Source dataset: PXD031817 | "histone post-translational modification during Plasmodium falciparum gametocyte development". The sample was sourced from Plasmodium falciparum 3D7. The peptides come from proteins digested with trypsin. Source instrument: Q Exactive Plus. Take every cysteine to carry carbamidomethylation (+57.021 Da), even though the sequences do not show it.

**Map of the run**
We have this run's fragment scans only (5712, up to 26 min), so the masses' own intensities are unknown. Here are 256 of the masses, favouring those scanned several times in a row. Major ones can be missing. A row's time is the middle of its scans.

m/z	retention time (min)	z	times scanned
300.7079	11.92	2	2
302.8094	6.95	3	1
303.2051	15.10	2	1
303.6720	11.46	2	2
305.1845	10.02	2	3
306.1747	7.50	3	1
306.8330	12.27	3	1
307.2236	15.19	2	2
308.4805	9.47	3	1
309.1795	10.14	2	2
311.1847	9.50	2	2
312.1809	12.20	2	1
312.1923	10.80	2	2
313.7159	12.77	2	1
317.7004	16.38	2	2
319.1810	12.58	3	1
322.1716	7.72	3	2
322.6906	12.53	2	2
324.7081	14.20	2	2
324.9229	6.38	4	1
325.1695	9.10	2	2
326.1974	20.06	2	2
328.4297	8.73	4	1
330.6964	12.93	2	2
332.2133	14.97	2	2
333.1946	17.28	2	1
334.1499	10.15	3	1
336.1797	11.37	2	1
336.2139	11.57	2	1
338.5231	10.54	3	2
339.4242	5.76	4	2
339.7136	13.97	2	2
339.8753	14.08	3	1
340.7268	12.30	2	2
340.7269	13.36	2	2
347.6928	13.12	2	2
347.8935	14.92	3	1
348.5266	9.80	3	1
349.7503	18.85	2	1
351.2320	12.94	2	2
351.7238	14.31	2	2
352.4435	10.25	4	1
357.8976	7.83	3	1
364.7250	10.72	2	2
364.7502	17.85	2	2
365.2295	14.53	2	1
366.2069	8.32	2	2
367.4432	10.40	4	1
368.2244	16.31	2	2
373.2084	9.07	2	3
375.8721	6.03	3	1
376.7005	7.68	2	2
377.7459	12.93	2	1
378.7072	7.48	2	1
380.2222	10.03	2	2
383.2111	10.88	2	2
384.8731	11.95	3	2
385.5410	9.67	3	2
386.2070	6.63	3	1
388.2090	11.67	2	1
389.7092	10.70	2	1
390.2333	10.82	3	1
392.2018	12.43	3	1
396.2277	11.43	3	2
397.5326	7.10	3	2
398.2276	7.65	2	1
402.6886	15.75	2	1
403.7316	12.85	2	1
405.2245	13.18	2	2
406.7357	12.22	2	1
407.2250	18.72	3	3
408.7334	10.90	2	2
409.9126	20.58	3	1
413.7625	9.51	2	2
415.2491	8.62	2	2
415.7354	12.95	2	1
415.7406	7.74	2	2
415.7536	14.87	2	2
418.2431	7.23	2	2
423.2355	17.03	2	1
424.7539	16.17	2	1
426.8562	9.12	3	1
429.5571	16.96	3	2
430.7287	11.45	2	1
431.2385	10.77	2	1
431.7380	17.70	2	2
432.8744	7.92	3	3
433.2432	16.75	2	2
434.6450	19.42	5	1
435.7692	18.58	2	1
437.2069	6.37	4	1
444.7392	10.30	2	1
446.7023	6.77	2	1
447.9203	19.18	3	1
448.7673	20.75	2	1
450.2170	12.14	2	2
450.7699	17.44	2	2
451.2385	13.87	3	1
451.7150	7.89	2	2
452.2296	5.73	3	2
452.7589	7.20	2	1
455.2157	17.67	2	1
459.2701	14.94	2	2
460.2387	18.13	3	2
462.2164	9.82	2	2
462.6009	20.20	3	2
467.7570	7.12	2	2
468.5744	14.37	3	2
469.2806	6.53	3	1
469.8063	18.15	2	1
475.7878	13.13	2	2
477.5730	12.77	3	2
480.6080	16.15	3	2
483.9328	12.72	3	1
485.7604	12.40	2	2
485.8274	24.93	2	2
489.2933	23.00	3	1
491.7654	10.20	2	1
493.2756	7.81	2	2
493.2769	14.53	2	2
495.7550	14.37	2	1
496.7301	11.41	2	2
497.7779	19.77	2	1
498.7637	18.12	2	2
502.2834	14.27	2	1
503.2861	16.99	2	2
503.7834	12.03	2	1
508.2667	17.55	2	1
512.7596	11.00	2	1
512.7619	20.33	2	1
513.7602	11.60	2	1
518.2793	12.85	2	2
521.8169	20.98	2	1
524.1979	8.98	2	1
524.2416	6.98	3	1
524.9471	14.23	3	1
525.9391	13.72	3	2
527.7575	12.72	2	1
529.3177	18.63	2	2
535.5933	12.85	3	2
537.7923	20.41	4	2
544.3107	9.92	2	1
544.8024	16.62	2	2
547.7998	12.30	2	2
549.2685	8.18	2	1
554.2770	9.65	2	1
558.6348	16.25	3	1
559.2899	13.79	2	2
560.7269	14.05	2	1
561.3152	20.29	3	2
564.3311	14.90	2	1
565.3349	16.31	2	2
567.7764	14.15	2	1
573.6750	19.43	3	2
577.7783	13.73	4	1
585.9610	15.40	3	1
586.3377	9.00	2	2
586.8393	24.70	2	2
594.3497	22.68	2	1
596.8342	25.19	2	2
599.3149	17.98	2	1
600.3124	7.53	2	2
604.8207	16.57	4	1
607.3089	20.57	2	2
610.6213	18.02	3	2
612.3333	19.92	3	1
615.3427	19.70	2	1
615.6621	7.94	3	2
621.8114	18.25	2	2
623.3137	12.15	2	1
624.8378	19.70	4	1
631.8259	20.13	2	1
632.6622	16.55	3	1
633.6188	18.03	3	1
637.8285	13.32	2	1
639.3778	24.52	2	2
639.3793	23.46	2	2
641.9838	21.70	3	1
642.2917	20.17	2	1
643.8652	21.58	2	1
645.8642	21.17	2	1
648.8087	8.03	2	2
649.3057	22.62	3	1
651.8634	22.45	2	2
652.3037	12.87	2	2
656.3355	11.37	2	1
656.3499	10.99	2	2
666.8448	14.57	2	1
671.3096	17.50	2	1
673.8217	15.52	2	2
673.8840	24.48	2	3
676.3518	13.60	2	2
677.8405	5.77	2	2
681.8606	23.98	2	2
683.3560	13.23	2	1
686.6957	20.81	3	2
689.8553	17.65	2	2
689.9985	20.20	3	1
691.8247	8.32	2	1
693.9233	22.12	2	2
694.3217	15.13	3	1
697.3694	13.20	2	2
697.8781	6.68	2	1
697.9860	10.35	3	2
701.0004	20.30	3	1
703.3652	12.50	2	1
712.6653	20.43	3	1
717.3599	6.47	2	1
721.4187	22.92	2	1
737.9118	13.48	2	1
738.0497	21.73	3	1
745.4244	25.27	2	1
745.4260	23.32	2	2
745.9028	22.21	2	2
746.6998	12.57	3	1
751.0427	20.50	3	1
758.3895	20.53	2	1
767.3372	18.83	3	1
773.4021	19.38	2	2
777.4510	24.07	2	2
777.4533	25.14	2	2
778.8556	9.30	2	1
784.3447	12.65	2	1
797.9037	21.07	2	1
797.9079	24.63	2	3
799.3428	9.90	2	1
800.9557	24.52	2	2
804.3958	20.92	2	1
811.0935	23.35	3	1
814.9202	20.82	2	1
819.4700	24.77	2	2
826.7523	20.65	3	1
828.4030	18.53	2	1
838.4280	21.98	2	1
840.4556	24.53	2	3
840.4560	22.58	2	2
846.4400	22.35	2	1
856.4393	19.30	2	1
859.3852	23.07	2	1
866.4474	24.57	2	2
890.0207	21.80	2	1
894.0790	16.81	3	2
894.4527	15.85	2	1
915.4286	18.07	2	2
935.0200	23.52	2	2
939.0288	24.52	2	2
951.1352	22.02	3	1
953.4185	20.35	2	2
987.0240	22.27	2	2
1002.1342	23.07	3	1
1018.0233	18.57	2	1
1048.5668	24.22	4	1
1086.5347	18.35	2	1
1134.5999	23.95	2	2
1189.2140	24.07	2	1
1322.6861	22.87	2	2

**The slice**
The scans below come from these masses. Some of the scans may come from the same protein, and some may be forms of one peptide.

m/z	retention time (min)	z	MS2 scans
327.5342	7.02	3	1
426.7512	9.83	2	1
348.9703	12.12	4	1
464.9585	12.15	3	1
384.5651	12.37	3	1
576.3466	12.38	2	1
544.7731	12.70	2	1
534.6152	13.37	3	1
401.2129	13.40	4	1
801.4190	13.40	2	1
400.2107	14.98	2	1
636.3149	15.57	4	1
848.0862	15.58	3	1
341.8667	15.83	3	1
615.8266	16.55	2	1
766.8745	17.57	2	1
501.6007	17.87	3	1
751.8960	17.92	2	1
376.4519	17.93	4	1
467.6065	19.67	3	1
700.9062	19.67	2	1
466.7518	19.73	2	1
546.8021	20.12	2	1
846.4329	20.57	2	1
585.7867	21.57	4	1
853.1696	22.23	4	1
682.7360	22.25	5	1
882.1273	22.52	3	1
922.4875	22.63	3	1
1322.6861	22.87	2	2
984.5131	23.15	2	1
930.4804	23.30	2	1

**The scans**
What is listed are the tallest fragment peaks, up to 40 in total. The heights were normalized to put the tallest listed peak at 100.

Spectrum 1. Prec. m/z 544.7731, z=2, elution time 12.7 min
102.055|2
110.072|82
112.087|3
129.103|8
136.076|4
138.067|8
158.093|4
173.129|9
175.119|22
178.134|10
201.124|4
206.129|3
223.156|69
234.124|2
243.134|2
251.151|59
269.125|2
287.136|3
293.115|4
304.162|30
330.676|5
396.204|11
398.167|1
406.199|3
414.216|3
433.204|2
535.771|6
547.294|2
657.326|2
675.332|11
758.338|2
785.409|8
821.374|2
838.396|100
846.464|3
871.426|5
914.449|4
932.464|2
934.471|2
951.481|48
Interpreted peaks: 175.119: y1 +R, 304.162: y2 +E, 433.204: y3 +E, 675.332: y5 +EL, 838.396: y6 +Y, 951.481: y7 +L, 251.151: b2 +HL, 414.216: b3 +Y, 158.093: y1-NH3, 287.136: y2-NH3, 657.326: y5-H2O, 821.374: y6-NH3, 396.204: b3-H2O, 223.156: a2, 535.771: p-H2O^2+, 243.134: EL internal, 293.115: YE internal, 406.199: LYE internal, 102.055: imm. E, 110.072: imm. H, 112.087: imm. R-NH3, 136.076: imm. Y
Proposed peptide: HLYELEER
Match probability: 0.99

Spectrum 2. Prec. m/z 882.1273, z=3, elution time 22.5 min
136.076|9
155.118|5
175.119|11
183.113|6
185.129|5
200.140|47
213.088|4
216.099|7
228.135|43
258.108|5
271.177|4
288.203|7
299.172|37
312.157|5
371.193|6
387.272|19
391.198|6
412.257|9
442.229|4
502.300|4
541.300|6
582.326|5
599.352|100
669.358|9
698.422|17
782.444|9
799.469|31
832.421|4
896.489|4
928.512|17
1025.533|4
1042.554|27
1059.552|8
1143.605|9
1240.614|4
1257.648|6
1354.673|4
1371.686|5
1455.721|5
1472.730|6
Interpreted peaks: 175.119: y1 +R, 288.203: y2 +I, 387.272: y3 +V, 502.300: y4 +D, 599.352: y5 +P, 698.422: y6 +V, 799.469: y7 +T, 928.512: y8 +E, 1042.554: y9 +N, 1143.605: y10 +T, 1257.648: y11 +N, 1371.686: y12 +N, 1472.730: y13 +T, 228.135: b2 +NI, 299.172: b3 +A, 412.257: b4 +L, 541.300: b5 +E, 669.358: b6 +Q, 782.444: b7 +I, 896.489: b8 +N, 1059.552: b9 +Y, 582.326: y5-NH3, 1025.533: y9-NH3, 1240.614: y11-NH3, 1354.673: y12-NH3, 1455.721: y13-NH3, 200.140: a2, 271.177: a3, 185.129: IA internal, 213.088: PD internal, 216.099: TN internal, 258.108: EQ internal, 312.157: VPD internal, 371.193: LEQ internal, 391.198: INY internal, 442.229: ALEQ internal, 136.076: imm. Y
Proposed peptide: NIALEQINYLTNNTNETVPDVIR
Match probability: 0.99

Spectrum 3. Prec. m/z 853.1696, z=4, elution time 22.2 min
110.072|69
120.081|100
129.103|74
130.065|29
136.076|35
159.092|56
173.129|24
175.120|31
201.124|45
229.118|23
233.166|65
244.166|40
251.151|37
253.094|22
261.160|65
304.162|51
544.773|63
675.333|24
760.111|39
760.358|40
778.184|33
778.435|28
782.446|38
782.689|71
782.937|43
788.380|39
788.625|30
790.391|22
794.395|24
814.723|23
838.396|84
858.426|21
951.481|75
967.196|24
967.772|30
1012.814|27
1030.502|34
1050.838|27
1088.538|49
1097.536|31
Compared with scan 1, the neutral mass is about 2321.12 Da heavier. The peaks in common include that scan's y1, y2, y5, y6 and y7.
Interpreted peaks: 175.120: y1 +R, 304.162: y2 +E, 675.333: y5 +ELE, 838.396: y6 +Y, 951.481: y7 +L, 1088.538: y8 +H, 544.773: y8^2+, 1097.536: y17^2+, 1012.814: y23^3+, 261.160: b2 +FL, 1030.502: b8, 233.166: a2, 251.151: LH internal, 253.094: HD internal, 110.072: imm. H, 120.081: imm. F, 136.076: imm. Y, 159.092: imm. W
Proposed peptide: FLLHDFQEWSFEKDELEKHLYELEER
Match probability: 0.90

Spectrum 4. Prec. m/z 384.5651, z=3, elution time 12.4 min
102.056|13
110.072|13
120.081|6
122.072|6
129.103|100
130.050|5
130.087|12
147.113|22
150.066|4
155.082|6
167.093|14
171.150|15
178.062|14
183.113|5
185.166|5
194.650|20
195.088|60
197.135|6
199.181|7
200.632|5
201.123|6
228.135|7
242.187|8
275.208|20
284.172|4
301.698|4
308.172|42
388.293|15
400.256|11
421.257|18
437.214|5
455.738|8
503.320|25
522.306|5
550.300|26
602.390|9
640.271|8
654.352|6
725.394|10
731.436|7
Interpreted peaks: 147.113: y1 +K, 275.208: y2 +K, 388.293: y3 +I, 194.650: y3^2+, 503.320: y4 +D, 602.390: y5 +V, 301.698: y5^2+, 731.436: y6 +E, 195.088: b2 +GH, 308.172: b3 +I, 421.257: b4 +L, 550.300: b5 +E, 129.103: y1-H2O, 130.087: y1-NH3, 167.093: a2, 522.306: a5, 242.187: IK internal, 102.056: imm. E, 110.072: imm. H
Proposed peptide: GHILEVDIKK
Match probability: 0.99

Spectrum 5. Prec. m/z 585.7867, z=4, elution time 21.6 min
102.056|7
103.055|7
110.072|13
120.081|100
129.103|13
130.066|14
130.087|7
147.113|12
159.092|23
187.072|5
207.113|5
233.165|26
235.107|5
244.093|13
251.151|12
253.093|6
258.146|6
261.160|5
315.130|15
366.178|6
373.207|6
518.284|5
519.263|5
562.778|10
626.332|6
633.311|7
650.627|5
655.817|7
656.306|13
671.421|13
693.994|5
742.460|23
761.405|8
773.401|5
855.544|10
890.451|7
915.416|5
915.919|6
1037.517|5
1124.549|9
Relative to scan 3, the neutral mass is about 1069.53 Da lighter. Shared peaks include that scan's b2. Shifted by that mass, divided by the ion's charge: scan 3's y17^2+ to 562.778 (y9^2+ here), y23^3+ to 656.306 (y15^3+ here).
Interpreted peaks: 147.113: y1 +K, 518.284: y4 +ELE, 633.311: y5 +D, 761.405: y6 +K, 890.451: y7 +E, 1037.517: y8 +F, 519.263: y8^2+, 1124.549: y9 +S, 562.778: y9^2+, 655.817: y10^2+ +W, 915.416: y14^2+, 656.306: y15^3+ +H, 693.994: y16^3+ +L, 261.160: b2 +FL, 626.332: b5 +LHD, 773.401: b6 +F, 129.103: y1-H2O, 130.087: y1-NH3, 258.146: y2-H2O, 233.165: a2, 207.113: SF-CO internal, 235.107: SF internal, 251.151: LH internal, 253.093: HD internal, 366.178: LHD internal, 102.056: imm. E, 110.072: imm. H, 120.081: imm. F, 159.092: imm. W, 915.919: y14^2+ isotope
Proposed peptide: FLLHDFQEWSFEKDELEK
Match probability: 0.99

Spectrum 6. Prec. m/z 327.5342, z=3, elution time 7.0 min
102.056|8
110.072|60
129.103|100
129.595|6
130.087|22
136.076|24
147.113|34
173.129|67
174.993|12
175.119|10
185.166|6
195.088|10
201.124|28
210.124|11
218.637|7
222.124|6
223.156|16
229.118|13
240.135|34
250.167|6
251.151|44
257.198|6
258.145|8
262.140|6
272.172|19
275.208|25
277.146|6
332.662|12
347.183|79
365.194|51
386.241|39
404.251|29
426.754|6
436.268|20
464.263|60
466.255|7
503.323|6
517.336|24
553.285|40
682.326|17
Interpreted peaks: 147.113: y1 +K, 275.208: y2 +K, 404.251: y3 +E, 517.336: y4 +L, 251.151: b2 +HL, 365.194: b3 +N, 464.263: b4 +V, 129.103: y1-H2O, 130.087: y1-NH3, 257.198: y2-H2O, 129.595: y2-NH3^2+, 386.241: y3-H2O, 250.167: y4-H2O^2+, 347.183: b3-H2O, 223.156: a2, 436.268: a4, 240.135: EK-H2O internal, 258.145: EK internal, 102.056: imm. E, 110.072: imm. H
Proposed peptide: HLNVLEKK
Match probability: 0.98

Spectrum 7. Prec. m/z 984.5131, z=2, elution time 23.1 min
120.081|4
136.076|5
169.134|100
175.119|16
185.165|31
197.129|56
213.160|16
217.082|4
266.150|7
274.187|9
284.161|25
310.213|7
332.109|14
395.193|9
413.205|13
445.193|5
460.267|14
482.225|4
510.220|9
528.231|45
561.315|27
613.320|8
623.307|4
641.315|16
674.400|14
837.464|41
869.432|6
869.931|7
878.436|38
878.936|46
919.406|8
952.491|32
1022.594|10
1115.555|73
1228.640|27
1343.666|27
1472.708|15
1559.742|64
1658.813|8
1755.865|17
Interpreted peaks: 175.119: y1 +R, 274.187: y2 +V, 460.267: y3 +W, 561.315: y4 +T, 674.400: y5 +I, 837.464: y6 +Y, 952.491: y7 +D, 1115.555: y8 +Y, 1228.640: y9 +I, 1343.666: y10 +D, 1472.708: y11 +E, 1559.742: y12 +S, 1658.813: y13 +V, 1755.865: y14 +P, 878.436: y14^2+, 213.160: b2 +IV, 310.213: b3 +P, 869.432: y14-H2O^2+, 185.165: a2, 169.134: VP-CO internal, 197.129: VP internal, 217.082: SE internal, 266.150: PVS-H2O internal, 284.161: PVS internal, 332.109: SED internal, 413.205: PVSE internal, 445.193: SEDI internal, 528.231: PVSED internal, 641.315: PVSEDI internal, 136.076: imm. Y, 869.931: y14-H2O^2+ isotope, 878.936: y14^2+ isotope
Proposed peptide: IVPVSEDIYDYITWVR
Match probability: 0.99

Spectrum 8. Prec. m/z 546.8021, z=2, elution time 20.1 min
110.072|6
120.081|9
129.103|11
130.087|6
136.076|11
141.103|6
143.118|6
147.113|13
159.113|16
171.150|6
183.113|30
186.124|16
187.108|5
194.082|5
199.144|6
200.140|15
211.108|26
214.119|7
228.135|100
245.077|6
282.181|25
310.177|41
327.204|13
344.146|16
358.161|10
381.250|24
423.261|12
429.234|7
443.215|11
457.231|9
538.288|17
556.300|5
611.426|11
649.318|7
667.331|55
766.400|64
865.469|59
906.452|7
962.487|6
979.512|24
Interpreted peaks: 147.113: y1 +K, 310.177: y2 +Y, 423.261: y3 +I, 538.288: y4 +D, 667.331: y5 +E, 766.400: y6 +V, 865.469: y7 +V, 979.512: y8 +N, 228.135: b2 +LN, 327.204: b3 +V, 129.103: y1-H2O, 130.087: y1-NH3, 649.318: y5-H2O, 962.487: y8-NH3, 211.108: b2-NH3, 200.140: a2, 171.150: VV-CO internal, 186.124: NV-CO internal, 199.144: VV internal, 214.119: NV internal, 245.077: ED internal, 344.146: VED internal, 358.161: EDI internal, 443.215: VVED internal, 457.231: VEDI internal, 136.076: imm. Y
Proposed peptide: LNVVEDIYK
Match probability: 0.99

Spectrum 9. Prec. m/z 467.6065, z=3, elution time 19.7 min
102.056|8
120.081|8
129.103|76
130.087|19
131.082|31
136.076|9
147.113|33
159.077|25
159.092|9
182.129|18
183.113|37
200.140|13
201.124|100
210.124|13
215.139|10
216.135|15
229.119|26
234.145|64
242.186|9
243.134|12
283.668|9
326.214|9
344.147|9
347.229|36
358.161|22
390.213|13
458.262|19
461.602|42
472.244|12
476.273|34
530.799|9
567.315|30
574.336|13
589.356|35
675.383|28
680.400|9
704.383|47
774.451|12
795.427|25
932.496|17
Interpreted peaks: 147.113: y1 +K, 234.145: y2 +S, 347.229: y3 +I, 476.273: y4 +E, 589.356: y5 +L, 704.383: y6 +D, 932.496: y8 +DL, 530.799: y9^2+ +K, 129.103: y1-H2O, 130.087: y1-NH3, 216.135: y2-H2O, 458.262: y4-H2O, 210.124: b2-H2O, 567.315: b5-NH3, 283.668: b5-H2O^2+, 680.400: b6-NH3, 795.427: b7-NH3, 200.140: a2, 461.602: p-H2O^3+, 183.113: IS-H2O internal, 201.124: IS internal, 215.139: LE-CO internal, 229.119: DL internal, 242.186: LK internal, 243.134: LE internal, 344.147: DLD internal, 358.161: DLE internal, 472.244: KDLD internal, 102.056: imm. E
Proposed peptide: QVLKDLDLEISK
Match probability: 0.99

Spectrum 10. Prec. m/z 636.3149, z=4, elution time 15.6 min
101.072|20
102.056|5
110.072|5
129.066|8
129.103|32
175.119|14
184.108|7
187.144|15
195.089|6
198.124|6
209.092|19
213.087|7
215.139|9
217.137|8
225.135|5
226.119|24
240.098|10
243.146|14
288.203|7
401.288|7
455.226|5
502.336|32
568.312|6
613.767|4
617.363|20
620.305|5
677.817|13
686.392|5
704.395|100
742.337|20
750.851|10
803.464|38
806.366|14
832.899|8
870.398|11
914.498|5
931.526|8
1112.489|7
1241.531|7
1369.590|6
Interpreted peaks: 175.119: y1 +R, 288.203: y2 +I, 401.288: y3 +L, 502.336: y4 +T, 617.363: y5 +D, 704.395: y6 +S, 803.464: y7 +V, 931.526: y8 +Q, 243.146: b2 +NK, 455.226: b4 +PD, 568.312: b5 +I, 620.305: b12^2+, 677.817: b13^2+ +D, 742.337: b14^2+ +E, 806.366: b15^2+ +Q, 870.398: b16^2+ +Q, 914.498: y8-NH3, 225.135: b2-H2O, 226.119: b2-NH3, 187.144: TL-CO internal, 213.087: PD internal, 215.139: TL internal, 101.072: imm. Q, 102.056: imm. E, 110.072: imm. H
Proposed peptide: NKPDISTSSHATDEQQVSDTLIR
Match probability: 0.95

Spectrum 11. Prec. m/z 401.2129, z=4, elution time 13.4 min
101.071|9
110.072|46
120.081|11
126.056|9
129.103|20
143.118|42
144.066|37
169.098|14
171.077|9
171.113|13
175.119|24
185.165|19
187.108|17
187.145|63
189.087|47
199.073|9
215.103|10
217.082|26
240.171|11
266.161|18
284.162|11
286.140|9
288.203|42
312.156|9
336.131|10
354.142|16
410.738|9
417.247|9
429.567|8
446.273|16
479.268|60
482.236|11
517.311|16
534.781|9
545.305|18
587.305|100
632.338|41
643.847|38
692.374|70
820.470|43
Interpreted peaks: 175.119: y1 +R, 288.203: y2 +I, 417.247: y3 +E, 545.305: y4 +Q, 692.374: y5 +F, 820.470: y6 +K, 410.738: y6^2+, 479.268: y7^2+ +H, 587.305: y9^2+ +SE, 643.847: y10^2+ +I, 429.567: y10^3+, 215.103: b2 +VD, 534.781: y8-H2O^2+, 187.108: a2, 189.087: DT-CO internal, 199.073: DT-H2O internal, 217.082: DT internal, 266.161: HK internal, 336.131: SEH-H2O internal, 354.142: SEH internal, 482.236: SEHK internal, 101.071: imm. Q, 110.072: imm. H, 120.081: imm. F
Proposed peptide: VDTISEHKFQEIR
Match probability: 0.99

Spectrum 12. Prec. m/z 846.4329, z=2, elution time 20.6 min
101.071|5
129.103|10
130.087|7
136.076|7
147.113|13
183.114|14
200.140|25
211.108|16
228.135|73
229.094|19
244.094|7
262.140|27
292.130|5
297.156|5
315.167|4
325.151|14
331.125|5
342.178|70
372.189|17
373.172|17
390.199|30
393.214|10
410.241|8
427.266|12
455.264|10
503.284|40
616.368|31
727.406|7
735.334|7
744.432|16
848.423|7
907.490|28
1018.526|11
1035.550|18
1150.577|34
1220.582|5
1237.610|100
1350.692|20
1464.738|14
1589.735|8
Interpreted peaks: 147.113: y1 +K, 262.140: y2 +D, 390.199: y3 +Q, 503.284: y4 +L, 616.368: y5 +L, 744.432: y6 +Q, 907.490: y7 +Y, 1035.550: y8 +Q, 1150.577: y9 +D, 1237.610: y10 +S, 1350.692: y11 +L, 1464.738: y12 +N, 228.135: b2 +LN, 342.178: b3 +N, 455.264: b4 +L, 129.103: y1-H2O, 130.087: y1-NH3, 372.189: y3-H2O, 373.172: y3-NH3, 727.406: y6-NH3, 1018.526: y8-NH3, 1220.582: y10-NH3, 211.108: b2-NH3, 325.151: b3-NH3, 200.140: a2, 427.266: a4, 229.094: NN internal, 244.094: DQ internal, 292.130: QY internal, 297.156: NLS-H2O internal, 315.167: NLS internal, 331.125: SDQ internal, 101.071: imm. Q, 136.076: imm. Y
Proposed peptide: LNNLSDQYQLLQDK
Match probability: 0.99

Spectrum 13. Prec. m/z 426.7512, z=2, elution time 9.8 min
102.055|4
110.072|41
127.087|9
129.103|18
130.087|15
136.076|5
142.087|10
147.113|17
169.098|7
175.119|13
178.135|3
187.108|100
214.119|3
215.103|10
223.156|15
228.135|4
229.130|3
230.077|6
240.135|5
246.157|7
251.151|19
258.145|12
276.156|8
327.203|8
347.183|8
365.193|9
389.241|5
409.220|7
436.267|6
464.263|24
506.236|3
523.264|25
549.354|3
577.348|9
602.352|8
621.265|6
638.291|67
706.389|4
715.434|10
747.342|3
Against scan 6, the neutral mass is about 128.09 Da lighter. The peaks in common include scan 6's b2, b3, b4 and y1. Shifted by that mass: that scan's y3 to 276.156 (y2 here), y4 to 389.241 (y3 here).
Interpreted peaks: 147.113: y1 +K, 276.156: y2 +E, 389.241: y3 +L, 602.352: y5 +NV, 715.434: y6 +L, 251.151: b2 +HL, 365.193: b3 +N, 464.263: b4 +V, 577.348: b5 +L, 706.389: b6 +E, 129.103: y1-H2O, 130.087: y1-NH3, 258.145: y2-H2O, 347.183: b3-H2O, 223.156: a2, 436.267: a4, 549.354: a5, 327.203: LNV internal, 102.055: imm. E, 110.072: imm. H
Proposed peptide: HLNVLEK
Match probability: 0.99

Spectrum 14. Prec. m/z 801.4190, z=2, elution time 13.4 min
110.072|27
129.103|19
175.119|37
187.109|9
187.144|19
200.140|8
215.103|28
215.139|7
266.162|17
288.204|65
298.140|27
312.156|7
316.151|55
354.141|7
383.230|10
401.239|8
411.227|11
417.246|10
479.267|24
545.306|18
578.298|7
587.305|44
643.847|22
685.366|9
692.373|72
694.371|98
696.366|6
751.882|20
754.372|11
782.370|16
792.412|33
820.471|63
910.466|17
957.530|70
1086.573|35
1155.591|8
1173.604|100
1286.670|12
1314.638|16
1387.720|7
Same neutral mass as scan 11, in a different charge state and at about the same time. Shared peaks include that scan's y2, y3, y4, y5, y6, y7^2+, y9^2+ and y10^2+.
Interpreted peaks: 175.119: y1 +R, 288.204: y2 +I, 417.246: y3 +E, 545.306: y4 +Q, 692.373: y5 +F, 820.471: y6 +K, 957.530: y7 +H, 479.267: y7^2+, 1086.573: y8 +E, 1173.604: y9 +S, 587.305: y9^2+, 643.847: y10^2+ +I, 694.371: y11^2+ +T, 751.882: y12^2+ +D, 215.103: b2 +VD, 316.151: b3 +T, 782.370: b7, 910.466: b8 +K, 1314.638: b11 +FQE, 1155.591: y9-H2O, 578.298: y9-H2O^2+, 685.366: y11-H2O^2+, 298.140: b3-H2O, 411.227: b4-H2O, 187.109: a2, 754.372: a7, 792.412: p-H2O^2+, 187.144: TI-CO internal, 215.139: TI internal, 266.162: HK internal, 354.141: SEH internal, 110.072: imm. H
Proposed peptide: VDTISEHKFQEIR
Match probability: 0.99

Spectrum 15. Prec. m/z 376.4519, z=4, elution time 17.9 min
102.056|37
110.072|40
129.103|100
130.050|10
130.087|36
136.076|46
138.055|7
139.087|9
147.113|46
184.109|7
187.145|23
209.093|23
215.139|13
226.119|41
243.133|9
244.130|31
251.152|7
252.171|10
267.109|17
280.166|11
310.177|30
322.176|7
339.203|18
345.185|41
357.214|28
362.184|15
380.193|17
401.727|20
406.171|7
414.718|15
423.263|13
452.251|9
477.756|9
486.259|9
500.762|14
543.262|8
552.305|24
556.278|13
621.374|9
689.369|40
Interpreted peaks: 147.113: y1 +K, 310.177: y2 +Y, 423.263: y3 +L, 552.305: y4 +E, 689.369: y5 +H, 345.185: y5^2+, 401.727: y6^2+ +I, 452.251: y7^2+ +T, 244.130: b2 +DK, 357.214: b3 +I, 486.259: b4 +E, 129.103: y1-H2O, 130.087: y1-NH3, 500.762: y8-NH3^2+, 226.119: b2-H2O, 339.203: b3-H2O, 187.145: TI-CO internal, 215.139: TI internal, 243.133: IE internal, 251.152: IH internal, 267.109: HE internal, 362.184: IHE-H2O internal, 380.193: IHE internal, 102.056: imm. E, 110.072: imm. H, 136.076: imm. Y
Proposed peptide: DKIENTIHELYK
Match probability: 0.99

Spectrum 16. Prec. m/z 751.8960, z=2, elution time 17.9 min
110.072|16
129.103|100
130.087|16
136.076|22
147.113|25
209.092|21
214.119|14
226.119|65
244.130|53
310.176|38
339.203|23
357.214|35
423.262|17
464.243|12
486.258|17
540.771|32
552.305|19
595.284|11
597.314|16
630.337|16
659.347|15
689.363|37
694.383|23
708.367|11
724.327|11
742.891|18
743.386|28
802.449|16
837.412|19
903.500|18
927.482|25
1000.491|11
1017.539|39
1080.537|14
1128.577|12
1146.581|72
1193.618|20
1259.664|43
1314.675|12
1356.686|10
Same neutral mass as scan 15, in a different charge state and at about the same time. Recurring here: scan 15's b2, b3, b4, y1, y2, y3, y4 and y5.
Interpreted peaks: 147.113: y1 +K, 310.176: y2 +Y, 423.262: y3 +L, 552.305: y4 +E, 689.363: y5 +H, 802.449: y6 +I, 903.500: y7 +T, 1017.539: y8 +N, 1146.581: y9 +E, 1259.664: y10 +I, 630.337: y10^2+, 694.383: y11^2+ +K, 244.130: b2 +DK, 357.214: b3 +I, 486.258: b4 +E, 1080.537: b9, 540.771: b9^2+, 1193.618: b10 +L, 597.314: b10^2+, 1356.686: b11 +Y, 129.103: y1-H2O, 130.087: y1-NH3, 1128.577: y9-H2O, 226.119: b2-H2O, 339.203: b3-H2O, 742.891: p-H2O^2+, 743.386: p-NH3^2+, 110.072: imm. H, 136.076: imm. Y
Proposed peptide: DKIENTIHELYK
Match probability: 0.99

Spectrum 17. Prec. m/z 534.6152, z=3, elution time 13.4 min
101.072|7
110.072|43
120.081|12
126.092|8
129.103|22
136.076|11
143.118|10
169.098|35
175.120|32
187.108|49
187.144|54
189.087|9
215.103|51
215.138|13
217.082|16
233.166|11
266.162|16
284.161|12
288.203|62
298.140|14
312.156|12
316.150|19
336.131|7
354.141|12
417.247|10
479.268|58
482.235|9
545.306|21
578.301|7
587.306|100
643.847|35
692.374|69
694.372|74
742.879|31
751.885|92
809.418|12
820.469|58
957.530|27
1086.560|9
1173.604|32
Same neutral mass as scan 14, in a different charge state and at about the same time. The peaks in common include scan 14's y6, y7, y7^2+, y9, y9^2+, y10^2+, y11^2+ and y12^2+.
Interpreted peaks: 175.120: y1 +R, 288.203: y2 +I, 417.247: y3 +E, 545.306: y4 +Q, 692.374: y5 +F, 820.469: y6 +K, 957.530: y7 +H, 479.268: y7^2+, 1173.604: y9 +SE, 587.306: y9^2+, 643.847: y10^2+ +I, 694.372: y11^2+ +T, 751.885: y12^2+ +D, 215.103: b2 +VD, 316.150: b3 +T, 578.301: y9-H2O^2+, 742.879: y12-H2O^2+, 298.140: b3-H2O, 187.108: a2, 187.144: TI-CO internal, 189.087: DT-CO internal, 215.138: TI internal, 217.082: DT internal, 266.162: HK internal, 336.131: SEH-H2O internal, 354.141: SEH internal, 482.235: SEHK internal, 101.072: imm. Q, 110.072: imm. H, 120.081: imm. F
Proposed peptide: VDTISEHKFQEIR
Match probability: 0.99

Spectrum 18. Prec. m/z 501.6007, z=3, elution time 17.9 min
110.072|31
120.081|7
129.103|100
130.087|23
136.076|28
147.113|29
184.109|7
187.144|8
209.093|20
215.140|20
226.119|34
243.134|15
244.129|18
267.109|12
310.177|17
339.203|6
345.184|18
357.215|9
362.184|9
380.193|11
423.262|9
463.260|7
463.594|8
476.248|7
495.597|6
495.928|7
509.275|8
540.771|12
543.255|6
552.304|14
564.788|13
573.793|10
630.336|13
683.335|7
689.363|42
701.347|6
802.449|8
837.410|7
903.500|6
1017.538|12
Same neutral mass as scan 15, at another charge and at about the same time. Shared peaks include scan 15's b2, b3, y1, y2, y3, y4, y5 and y5^2+.
Interpreted peaks: 147.113: y1 +K, 310.177: y2 +Y, 423.262: y3 +L, 552.304: y4 +E, 689.363: y5 +H, 345.184: y5^2+, 802.449: y6 +I, 903.500: y7 +T, 1017.538: y8 +N, 509.275: y8^2+, 573.793: y9^2+ +E, 630.336: y10^2+ +I, 463.260: y11^3+ +K, 244.129: b2 +DK, 357.215: b3 +I, 701.347: b6 +ENT, 476.248: b8^2+ +IH, 540.771: b9^2+ +E, 129.103: y1-H2O, 130.087: y1-NH3, 564.788: y9-H2O^2+, 226.119: b2-H2O, 339.203: b3-H2O, 683.335: b6-H2O, 495.597: p-H2O^3+, 495.928: p-NH3^3+, 187.144: TI-CO internal, 215.140: TI internal, 243.134: IE internal, 267.109: HE internal, 362.184: IHE-H2O internal, 380.193: IHE internal, 543.255: HELY internal, 110.072: imm. H, 136.076: imm. Y, 463.594: y11^3+ isotope
Proposed peptide: DKIENTIHELYK
Match probability: 0.99

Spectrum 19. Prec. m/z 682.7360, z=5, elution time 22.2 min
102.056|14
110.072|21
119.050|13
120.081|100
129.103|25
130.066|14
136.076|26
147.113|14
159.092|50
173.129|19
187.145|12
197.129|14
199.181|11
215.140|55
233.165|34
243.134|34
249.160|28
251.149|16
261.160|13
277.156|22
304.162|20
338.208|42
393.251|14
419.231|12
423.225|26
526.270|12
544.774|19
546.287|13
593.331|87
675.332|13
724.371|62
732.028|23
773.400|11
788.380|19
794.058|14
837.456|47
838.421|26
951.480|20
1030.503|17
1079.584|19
Same neutral mass as scan 3, in a different charge state and at about the same time. Recurring here: that scan's b2, b8, y2, y5, y7 and y8^2+.
Interpreted peaks: 304.162: y2 +ER, 546.287: y4 +LE, 675.332: y5 +E, 951.480: y7 +LY, 544.774: y8^2+ +H, 732.028: y17^3+, 794.058: y18^3+ +W, 261.160: b2 +FL, 773.400: b6, 1030.503: b8 +QE, 233.165: a2, 102.056: imm. E, 110.072: imm. H, 120.081: imm. F, 136.076: imm. Y, 159.092: imm. W
Proposed peptide: FLLHDFQEWSFEKDELEKHLYELEER
Match probability: 0.90

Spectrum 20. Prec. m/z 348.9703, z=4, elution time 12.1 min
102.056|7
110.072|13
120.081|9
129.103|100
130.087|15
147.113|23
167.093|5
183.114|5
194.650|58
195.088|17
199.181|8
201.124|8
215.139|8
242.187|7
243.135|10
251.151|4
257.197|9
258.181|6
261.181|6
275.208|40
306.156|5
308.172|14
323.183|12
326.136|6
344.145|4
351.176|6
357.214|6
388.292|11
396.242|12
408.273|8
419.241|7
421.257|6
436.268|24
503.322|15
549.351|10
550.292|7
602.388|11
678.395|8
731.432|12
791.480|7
Against scan 4, the neutral mass is about 241.18 Da heavier. Shared peaks include that scan's y1, y2, y3, y3^2+, y4, y5 and y6. Moved by the same mass: that scan's b2 to 436.268 (b4 here), b3 to 549.351 (b5 here), b5 to 791.480 (b7 here).
Interpreted peaks: 147.113: y1 +K, 275.208: y2 +K, 388.292: y3 +I, 194.650: y3^2+, 503.322: y4 +D, 602.388: y5 +V, 731.432: y6 +E, 242.187: b2 +LK, 436.268: b4 +GH, 549.351: b5 +I, 791.480: b7 +LE, 396.242: b7^2+, 129.103: y1-H2O, 130.087: y1-NH3, 257.197: y2-H2O, 258.181: y2-NH3, 357.214: y6-H2O^2+, 419.241: b4-NH3, 408.273: a4, 167.093: GH-CO internal, 195.088: GH internal, 215.139: LE-CO internal, 243.135: LE internal, 251.151: HI internal, 308.172: GHI internal, 323.183: KGH internal, 326.136: EVD-H2O internal, 344.145: EVD internal, 421.257: GHIL internal, 102.056: imm. E, 110.072: imm. H
Proposed peptide: LKGHILEVDIKK
Match probability: 0.99

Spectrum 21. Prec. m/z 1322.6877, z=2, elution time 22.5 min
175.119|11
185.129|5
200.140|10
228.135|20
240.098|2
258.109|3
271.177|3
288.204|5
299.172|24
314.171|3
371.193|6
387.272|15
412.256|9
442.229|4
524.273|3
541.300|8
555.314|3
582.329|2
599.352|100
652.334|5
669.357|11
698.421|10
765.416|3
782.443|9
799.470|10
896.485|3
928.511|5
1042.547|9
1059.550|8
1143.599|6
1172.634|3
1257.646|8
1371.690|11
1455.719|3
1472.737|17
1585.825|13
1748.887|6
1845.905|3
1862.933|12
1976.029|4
Same neutral mass as scan 2, at another charge and at about the same time. Recurring here: scan 2's y6, y7, y8, y9, y10, y11, y12 and y13.
Interpreted peaks: 175.119: y1 +R, 288.204: y2 +I, 387.272: y3 +V, 599.352: y5 +PD, 698.421: y6 +V, 799.470: y7 +T, 928.511: y8 +E, 1042.547: y9 +N, 1143.599: y10 +T, 1257.646: y11 +N, 1371.690: y12 +N, 1472.737: y13 +T, 1585.825: y14 +L, 1748.887: y15 +Y, 1862.933: y16 +N, 1976.029: y17 +I, 228.135: b2 +NI, 299.172: b3 +A, 412.256: b4 +L, 541.300: b5 +E, 669.357: b6 +Q, 782.443: b7 +I, 896.485: b8 +N, 1059.550: b9 +Y, 1172.634: b10 +L, 1845.905: b16, 582.329: y5-NH3, 1455.719: y13-NH3, 524.273: b5-NH3, 652.334: b6-NH3, 765.416: b7-NH3, 200.140: a2, 271.177: a3, 185.129: IA internal, 240.098: EQ-H2O internal, 258.109: EQ internal, 314.171: ALE internal, 371.193: LEQ internal, 442.229: ALEQ internal
Proposed peptide: NIALEQINYLTNNTNETVPDVIR
Match probability: 0.99

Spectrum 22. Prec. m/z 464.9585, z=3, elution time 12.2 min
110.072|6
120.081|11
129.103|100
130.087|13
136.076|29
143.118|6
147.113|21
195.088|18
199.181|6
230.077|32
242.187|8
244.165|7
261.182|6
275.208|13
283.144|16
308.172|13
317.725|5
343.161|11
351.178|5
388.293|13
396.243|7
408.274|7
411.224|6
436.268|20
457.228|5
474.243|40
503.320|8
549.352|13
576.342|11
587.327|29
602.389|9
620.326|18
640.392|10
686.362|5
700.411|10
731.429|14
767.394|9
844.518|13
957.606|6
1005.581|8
Same neutral mass as scan 20, in a different charge state and at about the same time. Shared peaks include that scan's b5, b7^2+, y1, y2, y3, y4, y5 and y6.
Interpreted peaks: 147.113: y1 +K, 275.208: y2 +K, 388.293: y3 +I, 503.320: y4 +D, 602.389: y5 +V, 731.429: y6 +E, 844.518: y7 +L, 957.606: y8 +I, 576.342: y10^2+ +GH, 640.392: y11^2+ +K, 242.187: b2 +LK, 436.268: b4 +GH, 549.352: b5 +I, 396.243: b7^2+ +LE, 1005.581: b9 +VD, 129.103: y1-H2O, 130.087: y1-NH3, 408.274: a4, 308.172: GHI internal, 457.228: LEVD internal, 110.072: imm. H
Proposed peptide: LKGHILEVDIKK
Match probability: 0.99

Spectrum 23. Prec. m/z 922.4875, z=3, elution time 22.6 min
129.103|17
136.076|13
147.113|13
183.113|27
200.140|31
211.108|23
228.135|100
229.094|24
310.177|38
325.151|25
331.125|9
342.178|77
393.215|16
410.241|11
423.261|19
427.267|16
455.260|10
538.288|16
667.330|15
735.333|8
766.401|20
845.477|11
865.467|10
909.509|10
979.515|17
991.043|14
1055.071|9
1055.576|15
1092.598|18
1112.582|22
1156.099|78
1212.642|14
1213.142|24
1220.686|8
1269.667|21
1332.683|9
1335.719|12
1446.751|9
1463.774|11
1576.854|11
Against scan 12, this peptide measures about 1073.59 Da heavier. Shared peaks include that scan's b2, b3, b4 and y1. Moved by the same mass: that scan's y2 to 1335.719 (y11 here), y3 to 1463.774 (y12 here), y4 to 1576.854 (y13 here).
Interpreted peaks: 147.113: y1 +K, 310.177: y2 +Y, 423.261: y3 +I, 538.288: y4 +D, 667.330: y5 +E, 766.401: y6 +V, 865.467: y7 +V, 979.515: y8 +N, 1092.598: y9 +L, 1220.686: y10 +K, 1335.719: y11 +D, 1463.774: y12 +Q, 1576.854: y13 +L, 845.477: y14^2+ +L, 909.509: y15^2+ +Q, 991.043: y16^2+ +Y, 1055.071: y17^2+ +Q, 1112.582: y18^2+ +D, 1156.099: y19^2+ +S, 1212.642: y20^2+ +L, 1269.667: y21^2+ +N, 228.135: b2 +LN, 342.178: b3 +N, 455.260: b4 +L, 129.103: y1-H2O, 1446.751: y12-NH3, 211.108: b2-NH3, 325.151: b3-NH3, 200.140: a2, 427.267: a4, 229.094: NN internal, 331.125: SDQ internal, 136.076: imm. Y, 1055.576: y17^2+ isotope, 1213.142: y20^2+ isotope
Proposed peptide: LNNLSDQYQLLQDKLNVVEDIYK
Match probability: 0.99

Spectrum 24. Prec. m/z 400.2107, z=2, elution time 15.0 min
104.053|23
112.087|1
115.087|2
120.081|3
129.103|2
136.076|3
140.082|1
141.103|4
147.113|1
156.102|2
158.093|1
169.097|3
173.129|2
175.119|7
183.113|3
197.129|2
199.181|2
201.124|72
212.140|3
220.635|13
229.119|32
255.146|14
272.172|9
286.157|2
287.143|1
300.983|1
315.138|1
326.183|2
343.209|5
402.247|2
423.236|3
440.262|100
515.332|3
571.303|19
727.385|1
Interpreted peaks: 175.119: y1 +R, 272.172: y2 +P, 343.209: y3 +A, 440.262: y4 +P, 220.635: y4^2+, 571.303: y5 +M, 286.157: y5^2+, 229.119: b2 +DL, 158.093: y1-NH3, 255.146: y2-NH3, 326.183: y3-NH3, 423.236: y4-NH3, 201.124: a2, 141.103: PA-CO internal, 169.097: PA internal, 104.053: imm. M, 112.087: imm. R-NH3
Proposed peptide: DLMPAPR
Match probability: 0.99

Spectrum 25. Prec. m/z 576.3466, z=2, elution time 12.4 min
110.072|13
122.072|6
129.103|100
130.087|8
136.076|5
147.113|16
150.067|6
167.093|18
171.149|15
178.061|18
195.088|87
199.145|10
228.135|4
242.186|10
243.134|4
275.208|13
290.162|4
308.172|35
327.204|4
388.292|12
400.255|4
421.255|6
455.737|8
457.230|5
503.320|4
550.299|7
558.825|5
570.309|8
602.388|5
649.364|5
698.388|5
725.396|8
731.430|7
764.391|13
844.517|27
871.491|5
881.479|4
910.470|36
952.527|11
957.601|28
Same neutral mass as scan 4, in a different charge state and at about the same time. Recurring here: that scan's b4, b5, y1, y2, y3, y4, y5 and y6.
Interpreted peaks: 147.113: y1 +K, 275.208: y2 +K, 388.292: y3 +I, 503.320: y4 +D, 602.388: y5 +V, 731.430: y6 +E, 844.517: y7 +L, 957.601: y8 +I, 195.088: b2 +GH, 308.172: b3 +I, 421.255: b4 +L, 550.299: b5 +E, 649.364: b6 +V, 764.391: b7 +D, 129.103: y1-H2O, 130.087: y1-NH3, 290.162: b3-H2O, 167.093: a2, 242.186: IK internal, 243.134: LE internal, 457.230: LEVD internal, 110.072: imm. H
Proposed peptide: GHILEVDIKK
Match probability: 0.99

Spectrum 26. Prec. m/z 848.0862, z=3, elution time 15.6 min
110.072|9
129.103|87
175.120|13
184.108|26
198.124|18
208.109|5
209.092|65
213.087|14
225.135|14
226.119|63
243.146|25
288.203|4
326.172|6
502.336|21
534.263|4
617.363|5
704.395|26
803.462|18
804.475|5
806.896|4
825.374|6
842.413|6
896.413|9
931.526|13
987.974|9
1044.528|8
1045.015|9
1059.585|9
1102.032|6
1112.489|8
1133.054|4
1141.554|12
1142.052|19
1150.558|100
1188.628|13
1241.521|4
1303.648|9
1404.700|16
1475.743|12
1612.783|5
The same neutral mass as scan 10, in a different charge state and at about the same time. Shared peaks include that scan's b2, y1, y2, y4, y5, y6, y7 and y8.
Interpreted peaks: 175.120: y1 +R, 288.203: y2 +I, 502.336: y4 +TL, 617.363: y5 +D, 704.395: y6 +S, 803.462: y7 +V, 931.526: y8 +Q, 1059.585: y9 +Q, 1188.628: y10 +E, 1303.648: y11 +D, 1404.700: y12 +T, 1475.743: y13 +A, 1612.783: y14 +H, 806.896: y14^2+, 987.974: y18^2+, 1044.528: y19^2+ +I, 1102.032: y20^2+ +D, 1150.558: y21^2+ +P, 243.146: b2 +NK, 534.263: b10^2+, 1141.554: y21-H2O^2+, 1142.052: y21-NH3^2+, 225.135: b2-H2O, 226.119: b2-NH3, 842.413: p-NH3^3+, 213.087: PD internal, 326.172: PDI internal, 110.072: imm. H
Proposed peptide: NKPDISTSSHATDEQQVSDTLIR
Match probability: 0.99

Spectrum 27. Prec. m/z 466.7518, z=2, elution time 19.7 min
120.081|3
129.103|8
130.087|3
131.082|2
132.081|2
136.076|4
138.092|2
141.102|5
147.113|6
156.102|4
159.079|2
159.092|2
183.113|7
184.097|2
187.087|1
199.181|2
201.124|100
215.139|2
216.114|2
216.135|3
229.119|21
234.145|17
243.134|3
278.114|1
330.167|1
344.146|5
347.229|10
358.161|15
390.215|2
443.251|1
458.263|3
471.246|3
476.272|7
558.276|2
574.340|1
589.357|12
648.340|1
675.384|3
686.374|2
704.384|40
Relative to scan 9, the neutral mass is about 468.31 Da lighter. The peaks in common include scan 9's y1, y2, y3, y4, y5 and y6.
Interpreted peaks: 147.113: y1 +K, 234.145: y2 +S, 347.229: y3 +I, 476.272: y4 +E, 589.357: y5 +L, 704.384: y6 +D, 229.119: b2 +DL, 344.146: b3 +D, 129.103: y1-H2O, 130.087: y1-NH3, 216.135: y2-H2O, 458.263: y4-H2O, 686.374: y6-H2O, 201.124: a2, 215.139: LE-CO internal, 243.134: LE internal, 330.167: EIS internal, 358.161: DLE internal, 443.251: LEIS internal, 471.246: LDLE internal
Proposed peptide: DLDLEISK
Match probability: 0.99

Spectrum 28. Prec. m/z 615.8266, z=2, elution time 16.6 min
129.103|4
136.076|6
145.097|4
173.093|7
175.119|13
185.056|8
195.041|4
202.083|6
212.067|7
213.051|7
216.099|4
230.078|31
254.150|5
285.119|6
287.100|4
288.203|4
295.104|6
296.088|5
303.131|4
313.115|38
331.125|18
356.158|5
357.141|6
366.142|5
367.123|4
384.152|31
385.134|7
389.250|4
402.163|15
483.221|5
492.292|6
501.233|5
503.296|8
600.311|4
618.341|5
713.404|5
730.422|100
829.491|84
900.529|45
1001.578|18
Interpreted peaks: 175.119: y1 +R, 288.203: y2 +L, 389.250: y3 +T, 503.296: y4 +N, 730.422: y6 +IN, 829.491: y7 +V, 900.529: y8 +A, 1001.578: y9 +T, 230.078: b2 +DN, 331.125: b3 +T, 402.163: b4 +A, 501.233: b5 +V, 600.311: y5-NH3, 212.067: b2-H2O, 213.051: b2-NH3, 313.115: b3-H2O, 384.152: b4-H2O, 385.134: b4-NH3, 483.221: b5-H2O, 202.083: a2, 303.131: a3, 145.097: TA-CO internal, 173.093: TA internal, 216.099: NT internal
Proposed peptide: DNTAVINNTLR
Match probability: 0.99

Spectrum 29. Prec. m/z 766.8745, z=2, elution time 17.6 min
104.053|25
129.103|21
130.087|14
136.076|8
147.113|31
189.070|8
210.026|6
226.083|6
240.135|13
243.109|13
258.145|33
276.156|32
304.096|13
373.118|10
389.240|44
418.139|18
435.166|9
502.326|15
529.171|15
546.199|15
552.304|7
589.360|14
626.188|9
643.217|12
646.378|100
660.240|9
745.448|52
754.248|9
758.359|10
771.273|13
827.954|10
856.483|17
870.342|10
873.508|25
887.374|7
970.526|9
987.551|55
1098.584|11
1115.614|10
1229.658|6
Interpreted peaks: 147.113: y1 +K, 276.156: y2 +E, 389.240: y3 +L, 502.326: y4 +I, 589.360: y5 +S, 646.378: y6 +G, 745.448: y7 +V, 873.508: y8 +Q, 987.551: y9 +N, 1115.614: y10 +Q, 1229.658: y11 +N, 189.070: b2 +MG, 304.096: b3 +D, 418.139: b4 +N, 546.199: b5 +Q, 660.240: b6 +N, 887.374: b8 +QV, 129.103: y1-H2O, 130.087: y1-NH3, 258.145: y2-H2O, 856.483: y8-NH3, 970.526: y9-NH3, 1098.584: y10-NH3, 529.171: b5-NH3, 643.217: b6-NH3, 771.273: b7-NH3, 870.342: b8-NH3, 758.359: p-NH3^2+, 243.109: NQ internal, 104.053: imm. M
Proposed peptide: MGDNQNQVGSILEK
Match probability: 0.99

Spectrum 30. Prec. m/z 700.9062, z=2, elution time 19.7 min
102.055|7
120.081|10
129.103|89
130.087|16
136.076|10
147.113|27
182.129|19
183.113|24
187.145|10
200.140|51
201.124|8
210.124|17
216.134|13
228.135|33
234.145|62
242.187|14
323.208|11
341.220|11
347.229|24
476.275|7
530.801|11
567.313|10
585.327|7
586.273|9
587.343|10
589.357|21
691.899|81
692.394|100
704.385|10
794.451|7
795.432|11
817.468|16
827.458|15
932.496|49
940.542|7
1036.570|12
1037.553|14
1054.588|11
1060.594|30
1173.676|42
The same neutral mass as scan 9, at another charge and at about the same time. Recurring here: that scan's y1, y2, y3, y4, y5, y6, y8 and y9^2+.
Interpreted peaks: 147.113: y1 +K, 234.145: y2 +S, 347.229: y3 +I, 476.275: y4 +E, 589.357: y5 +L, 704.385: y6 +D, 817.468: y7 +L, 932.496: y8 +D, 1060.594: y9 +K, 530.801: y9^2+, 1173.676: y10 +L, 587.343: y10^2+, 228.135: b2 +QV, 341.220: b3 +L, 1054.588: b9, 129.103: y1-H2O, 130.087: y1-NH3, 216.134: y2-H2O, 210.124: b2-H2O, 323.208: b3-H2O, 567.313: b5-NH3, 794.451: b7-H2O, 795.432: b7-NH3, 1036.570: b9-H2O, 1037.553: b9-NH3, 200.140: a2, 691.899: p-H2O^2+, 692.394: p-NH3^2+, 183.113: IS-H2O internal, 201.124: IS internal, 242.187: LK internal, 102.055: imm. E
Proposed peptide: QVLKDLDLEISK
Match probability: 0.99

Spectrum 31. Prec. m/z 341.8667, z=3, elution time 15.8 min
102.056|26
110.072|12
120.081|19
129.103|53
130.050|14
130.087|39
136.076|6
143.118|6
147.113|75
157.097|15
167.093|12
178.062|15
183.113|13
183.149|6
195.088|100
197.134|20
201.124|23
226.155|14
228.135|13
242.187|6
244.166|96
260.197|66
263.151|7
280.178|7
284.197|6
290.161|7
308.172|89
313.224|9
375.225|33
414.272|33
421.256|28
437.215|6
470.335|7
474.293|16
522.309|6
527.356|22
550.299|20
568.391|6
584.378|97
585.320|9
Against scan 4, the neutral mass is about 128.10 Da lighter. Shared peaks include that scan's b2, b3, b4, b5 and y1. Moved by the same mass: scan 4's y3 to 260.197 (y2 here), y4 to 375.225 (y3 here), y5 to 474.293 (y4 here).
Interpreted peaks: 147.113: y1 +K, 260.197: y2 +I, 375.225: y3 +D, 474.293: y4 +V, 195.088: b2 +GH, 308.172: b3 +I, 421.256: b4 +L, 550.299: b5 +E, 129.103: y1-H2O, 130.087: y1-NH3, 242.187: y2-H2O, 585.320: y5-H2O, 290.161: b3-H2O, 167.093: a2, 280.178: a3, 102.056: imm. E, 110.072: imm. H
Proposed peptide: GHILEVDIK
Match probability: 0.99

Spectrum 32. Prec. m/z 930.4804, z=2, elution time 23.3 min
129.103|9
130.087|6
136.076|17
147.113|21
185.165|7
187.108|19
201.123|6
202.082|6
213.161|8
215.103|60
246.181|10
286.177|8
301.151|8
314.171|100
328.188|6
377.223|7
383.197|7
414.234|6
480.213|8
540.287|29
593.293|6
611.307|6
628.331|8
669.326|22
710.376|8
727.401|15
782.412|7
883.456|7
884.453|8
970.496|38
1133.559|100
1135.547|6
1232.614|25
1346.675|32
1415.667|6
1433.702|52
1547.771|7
Interpreted peaks: 147.113: y1 +K, 246.181: y2 +V, 377.223: y3 +M, 540.287: y4 +Y, 669.326: y5 +E, 782.412: y6 +L, 883.456: y7 +T, 970.496: y8 +S, 1133.559: y9 +Y, 1232.614: y10 +V, 1346.675: y11 +N, 1433.702: y12 +S, 215.103: b2 +VD, 314.171: b3 +V, 628.331: b6 +LSN, 727.401: b7 +V, 129.103: y1-H2O, 130.087: y1-NH3, 611.307: b6-NH3, 710.376: b7-NH3, 187.108: a2, 286.177: a3, 185.165: VL-CO internal, 201.123: LS internal, 202.082: SN internal, 213.161: VL internal, 301.151: SNV internal, 328.188: DVL internal, 414.234: VLSN internal, 136.076: imm. Y, 884.453: y7 isotope
Proposed peptide: VDVLSNVYSTLEYMVK
Match probability: 0.99

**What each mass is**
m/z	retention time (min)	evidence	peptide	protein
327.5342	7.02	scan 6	HLNVLEKK	Osmiophilic body protein G377 (Q8I4T3)
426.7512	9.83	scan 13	HLNVLEK	Osmiophilic body protein G377 (Q8I4T3)
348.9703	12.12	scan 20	LKGHILEVDIKK	Osmiophilic body protein G377 (Q8I4T3)
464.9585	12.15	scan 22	LKGHILEVDIKK	Osmiophilic body protein G377 (Q8I4T3)
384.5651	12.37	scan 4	GHILEVDIKK	Osmiophilic body protein G377 (Q8I4T3)
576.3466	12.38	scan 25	GHILEVDIKK	Osmiophilic body protein G377 (Q8I4T3)
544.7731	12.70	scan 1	HLYELEER	Osmiophilic body protein G377 (Q8I4T3)
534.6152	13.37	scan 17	VDTISEHKFQEIR	Osmiophilic body protein G377 (Q8I4T3)
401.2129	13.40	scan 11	VDTISEHKFQEIR	Osmiophilic body protein G377 (Q8I4T3)
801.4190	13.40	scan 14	VDTISEHKFQEIR	Osmiophilic body protein G377 (Q8I4T3)
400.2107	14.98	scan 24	DLMPAPR	Osmiophilic body protein G377 (Q8I4T3)
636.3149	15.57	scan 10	NKPDISTSSHATDEQQVSDTLIR	Osmiophilic body protein G377 (Q8I4T3)
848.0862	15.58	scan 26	NKPDISTSSHATDEQQVSDTLIR	Osmiophilic body protein G377 (Q8I4T3)
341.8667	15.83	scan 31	GHILEVDIK	Osmiophilic body protein G377 (Q8I4T3)
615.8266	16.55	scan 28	DNTAVINNTLR	Osmiophilic body protein G377 (Q8I4T3)
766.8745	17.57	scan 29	MGDNQNQVGSILEK	Osmiophilic body protein G377 (Q8I4T3)
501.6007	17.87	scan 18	DKIENTIHELYK	Osmiophilic body protein G377 (Q8I4T3)
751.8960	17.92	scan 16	DKIENTIHELYK	Osmiophilic body protein G377 (Q8I4T3)
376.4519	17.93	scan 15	DKIENTIHELYK	Osmiophilic body protein G377 (Q8I4T3)
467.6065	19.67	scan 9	QVLKDLDLEISK	Osmiophilic body protein G377 (Q8I4T3)
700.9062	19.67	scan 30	QVLKDLDLEISK	Osmiophilic body protein G377 (Q8I4T3)
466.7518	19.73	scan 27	DLDLEISK	Osmiophilic body protein G377 (Q8I4T3)
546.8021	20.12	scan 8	LNVVEDIYK	Osmiophilic body protein G377 (Q8I4T3)
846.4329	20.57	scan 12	LNNLSDQYQLLQDK	Osmiophilic body protein G377 (Q8I4T3)
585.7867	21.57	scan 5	FLLHDFQEWSFEKDELEK	Osmiophilic body protein G377 (Q8I4T3)
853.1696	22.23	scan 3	FLLHDFQEWSFEKDELEKHLYELEER	Osmiophilic body protein G377 (Q8I4T3)
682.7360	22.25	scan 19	FLLHDFQEWSFEKDELEKHLYELEER	Osmiophilic body protein G377 (Q8I4T3)
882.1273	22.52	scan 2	NIALEQINYLTNNTNETVPDVIR	Osmiophilic body protein G377 (Q8I4T3)
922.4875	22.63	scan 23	LNNLSDQYQLLQDKLNVVEDIYK	Osmiophilic body protein G377 (Q8I4T3)
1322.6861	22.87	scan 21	NIALEQINYLTNNTNETVPDVIR	Osmiophilic body protein G377 (Q8I4T3)
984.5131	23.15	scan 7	IVPVSEDIYDYITWVR	Osmiophilic body protein G377 (Q8I4T3)
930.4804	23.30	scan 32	VDVLSNVYSTLEYMVK	Osmiophilic body protein G377 (Q8I4T3)

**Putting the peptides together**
- Scans 1, 2, 3, 4, 5, 6, 7, 8, 9, 10, 11, 12, 13, 14, 15, 16, 17, 18, 19, 20, 21, 22, 23, 24, 25, 26, 27, 28, 29, 30, 31 and 32: 22 peptides of Osmiophilic body protein G377 (PF3D7_1250100, Q8I4T3). These scans cover residues 1302-1314, 1319-1330, 1367-1374, 1384-1406, 1436-1472, 1499-1540 and 1582-1662 of its 3119 residues.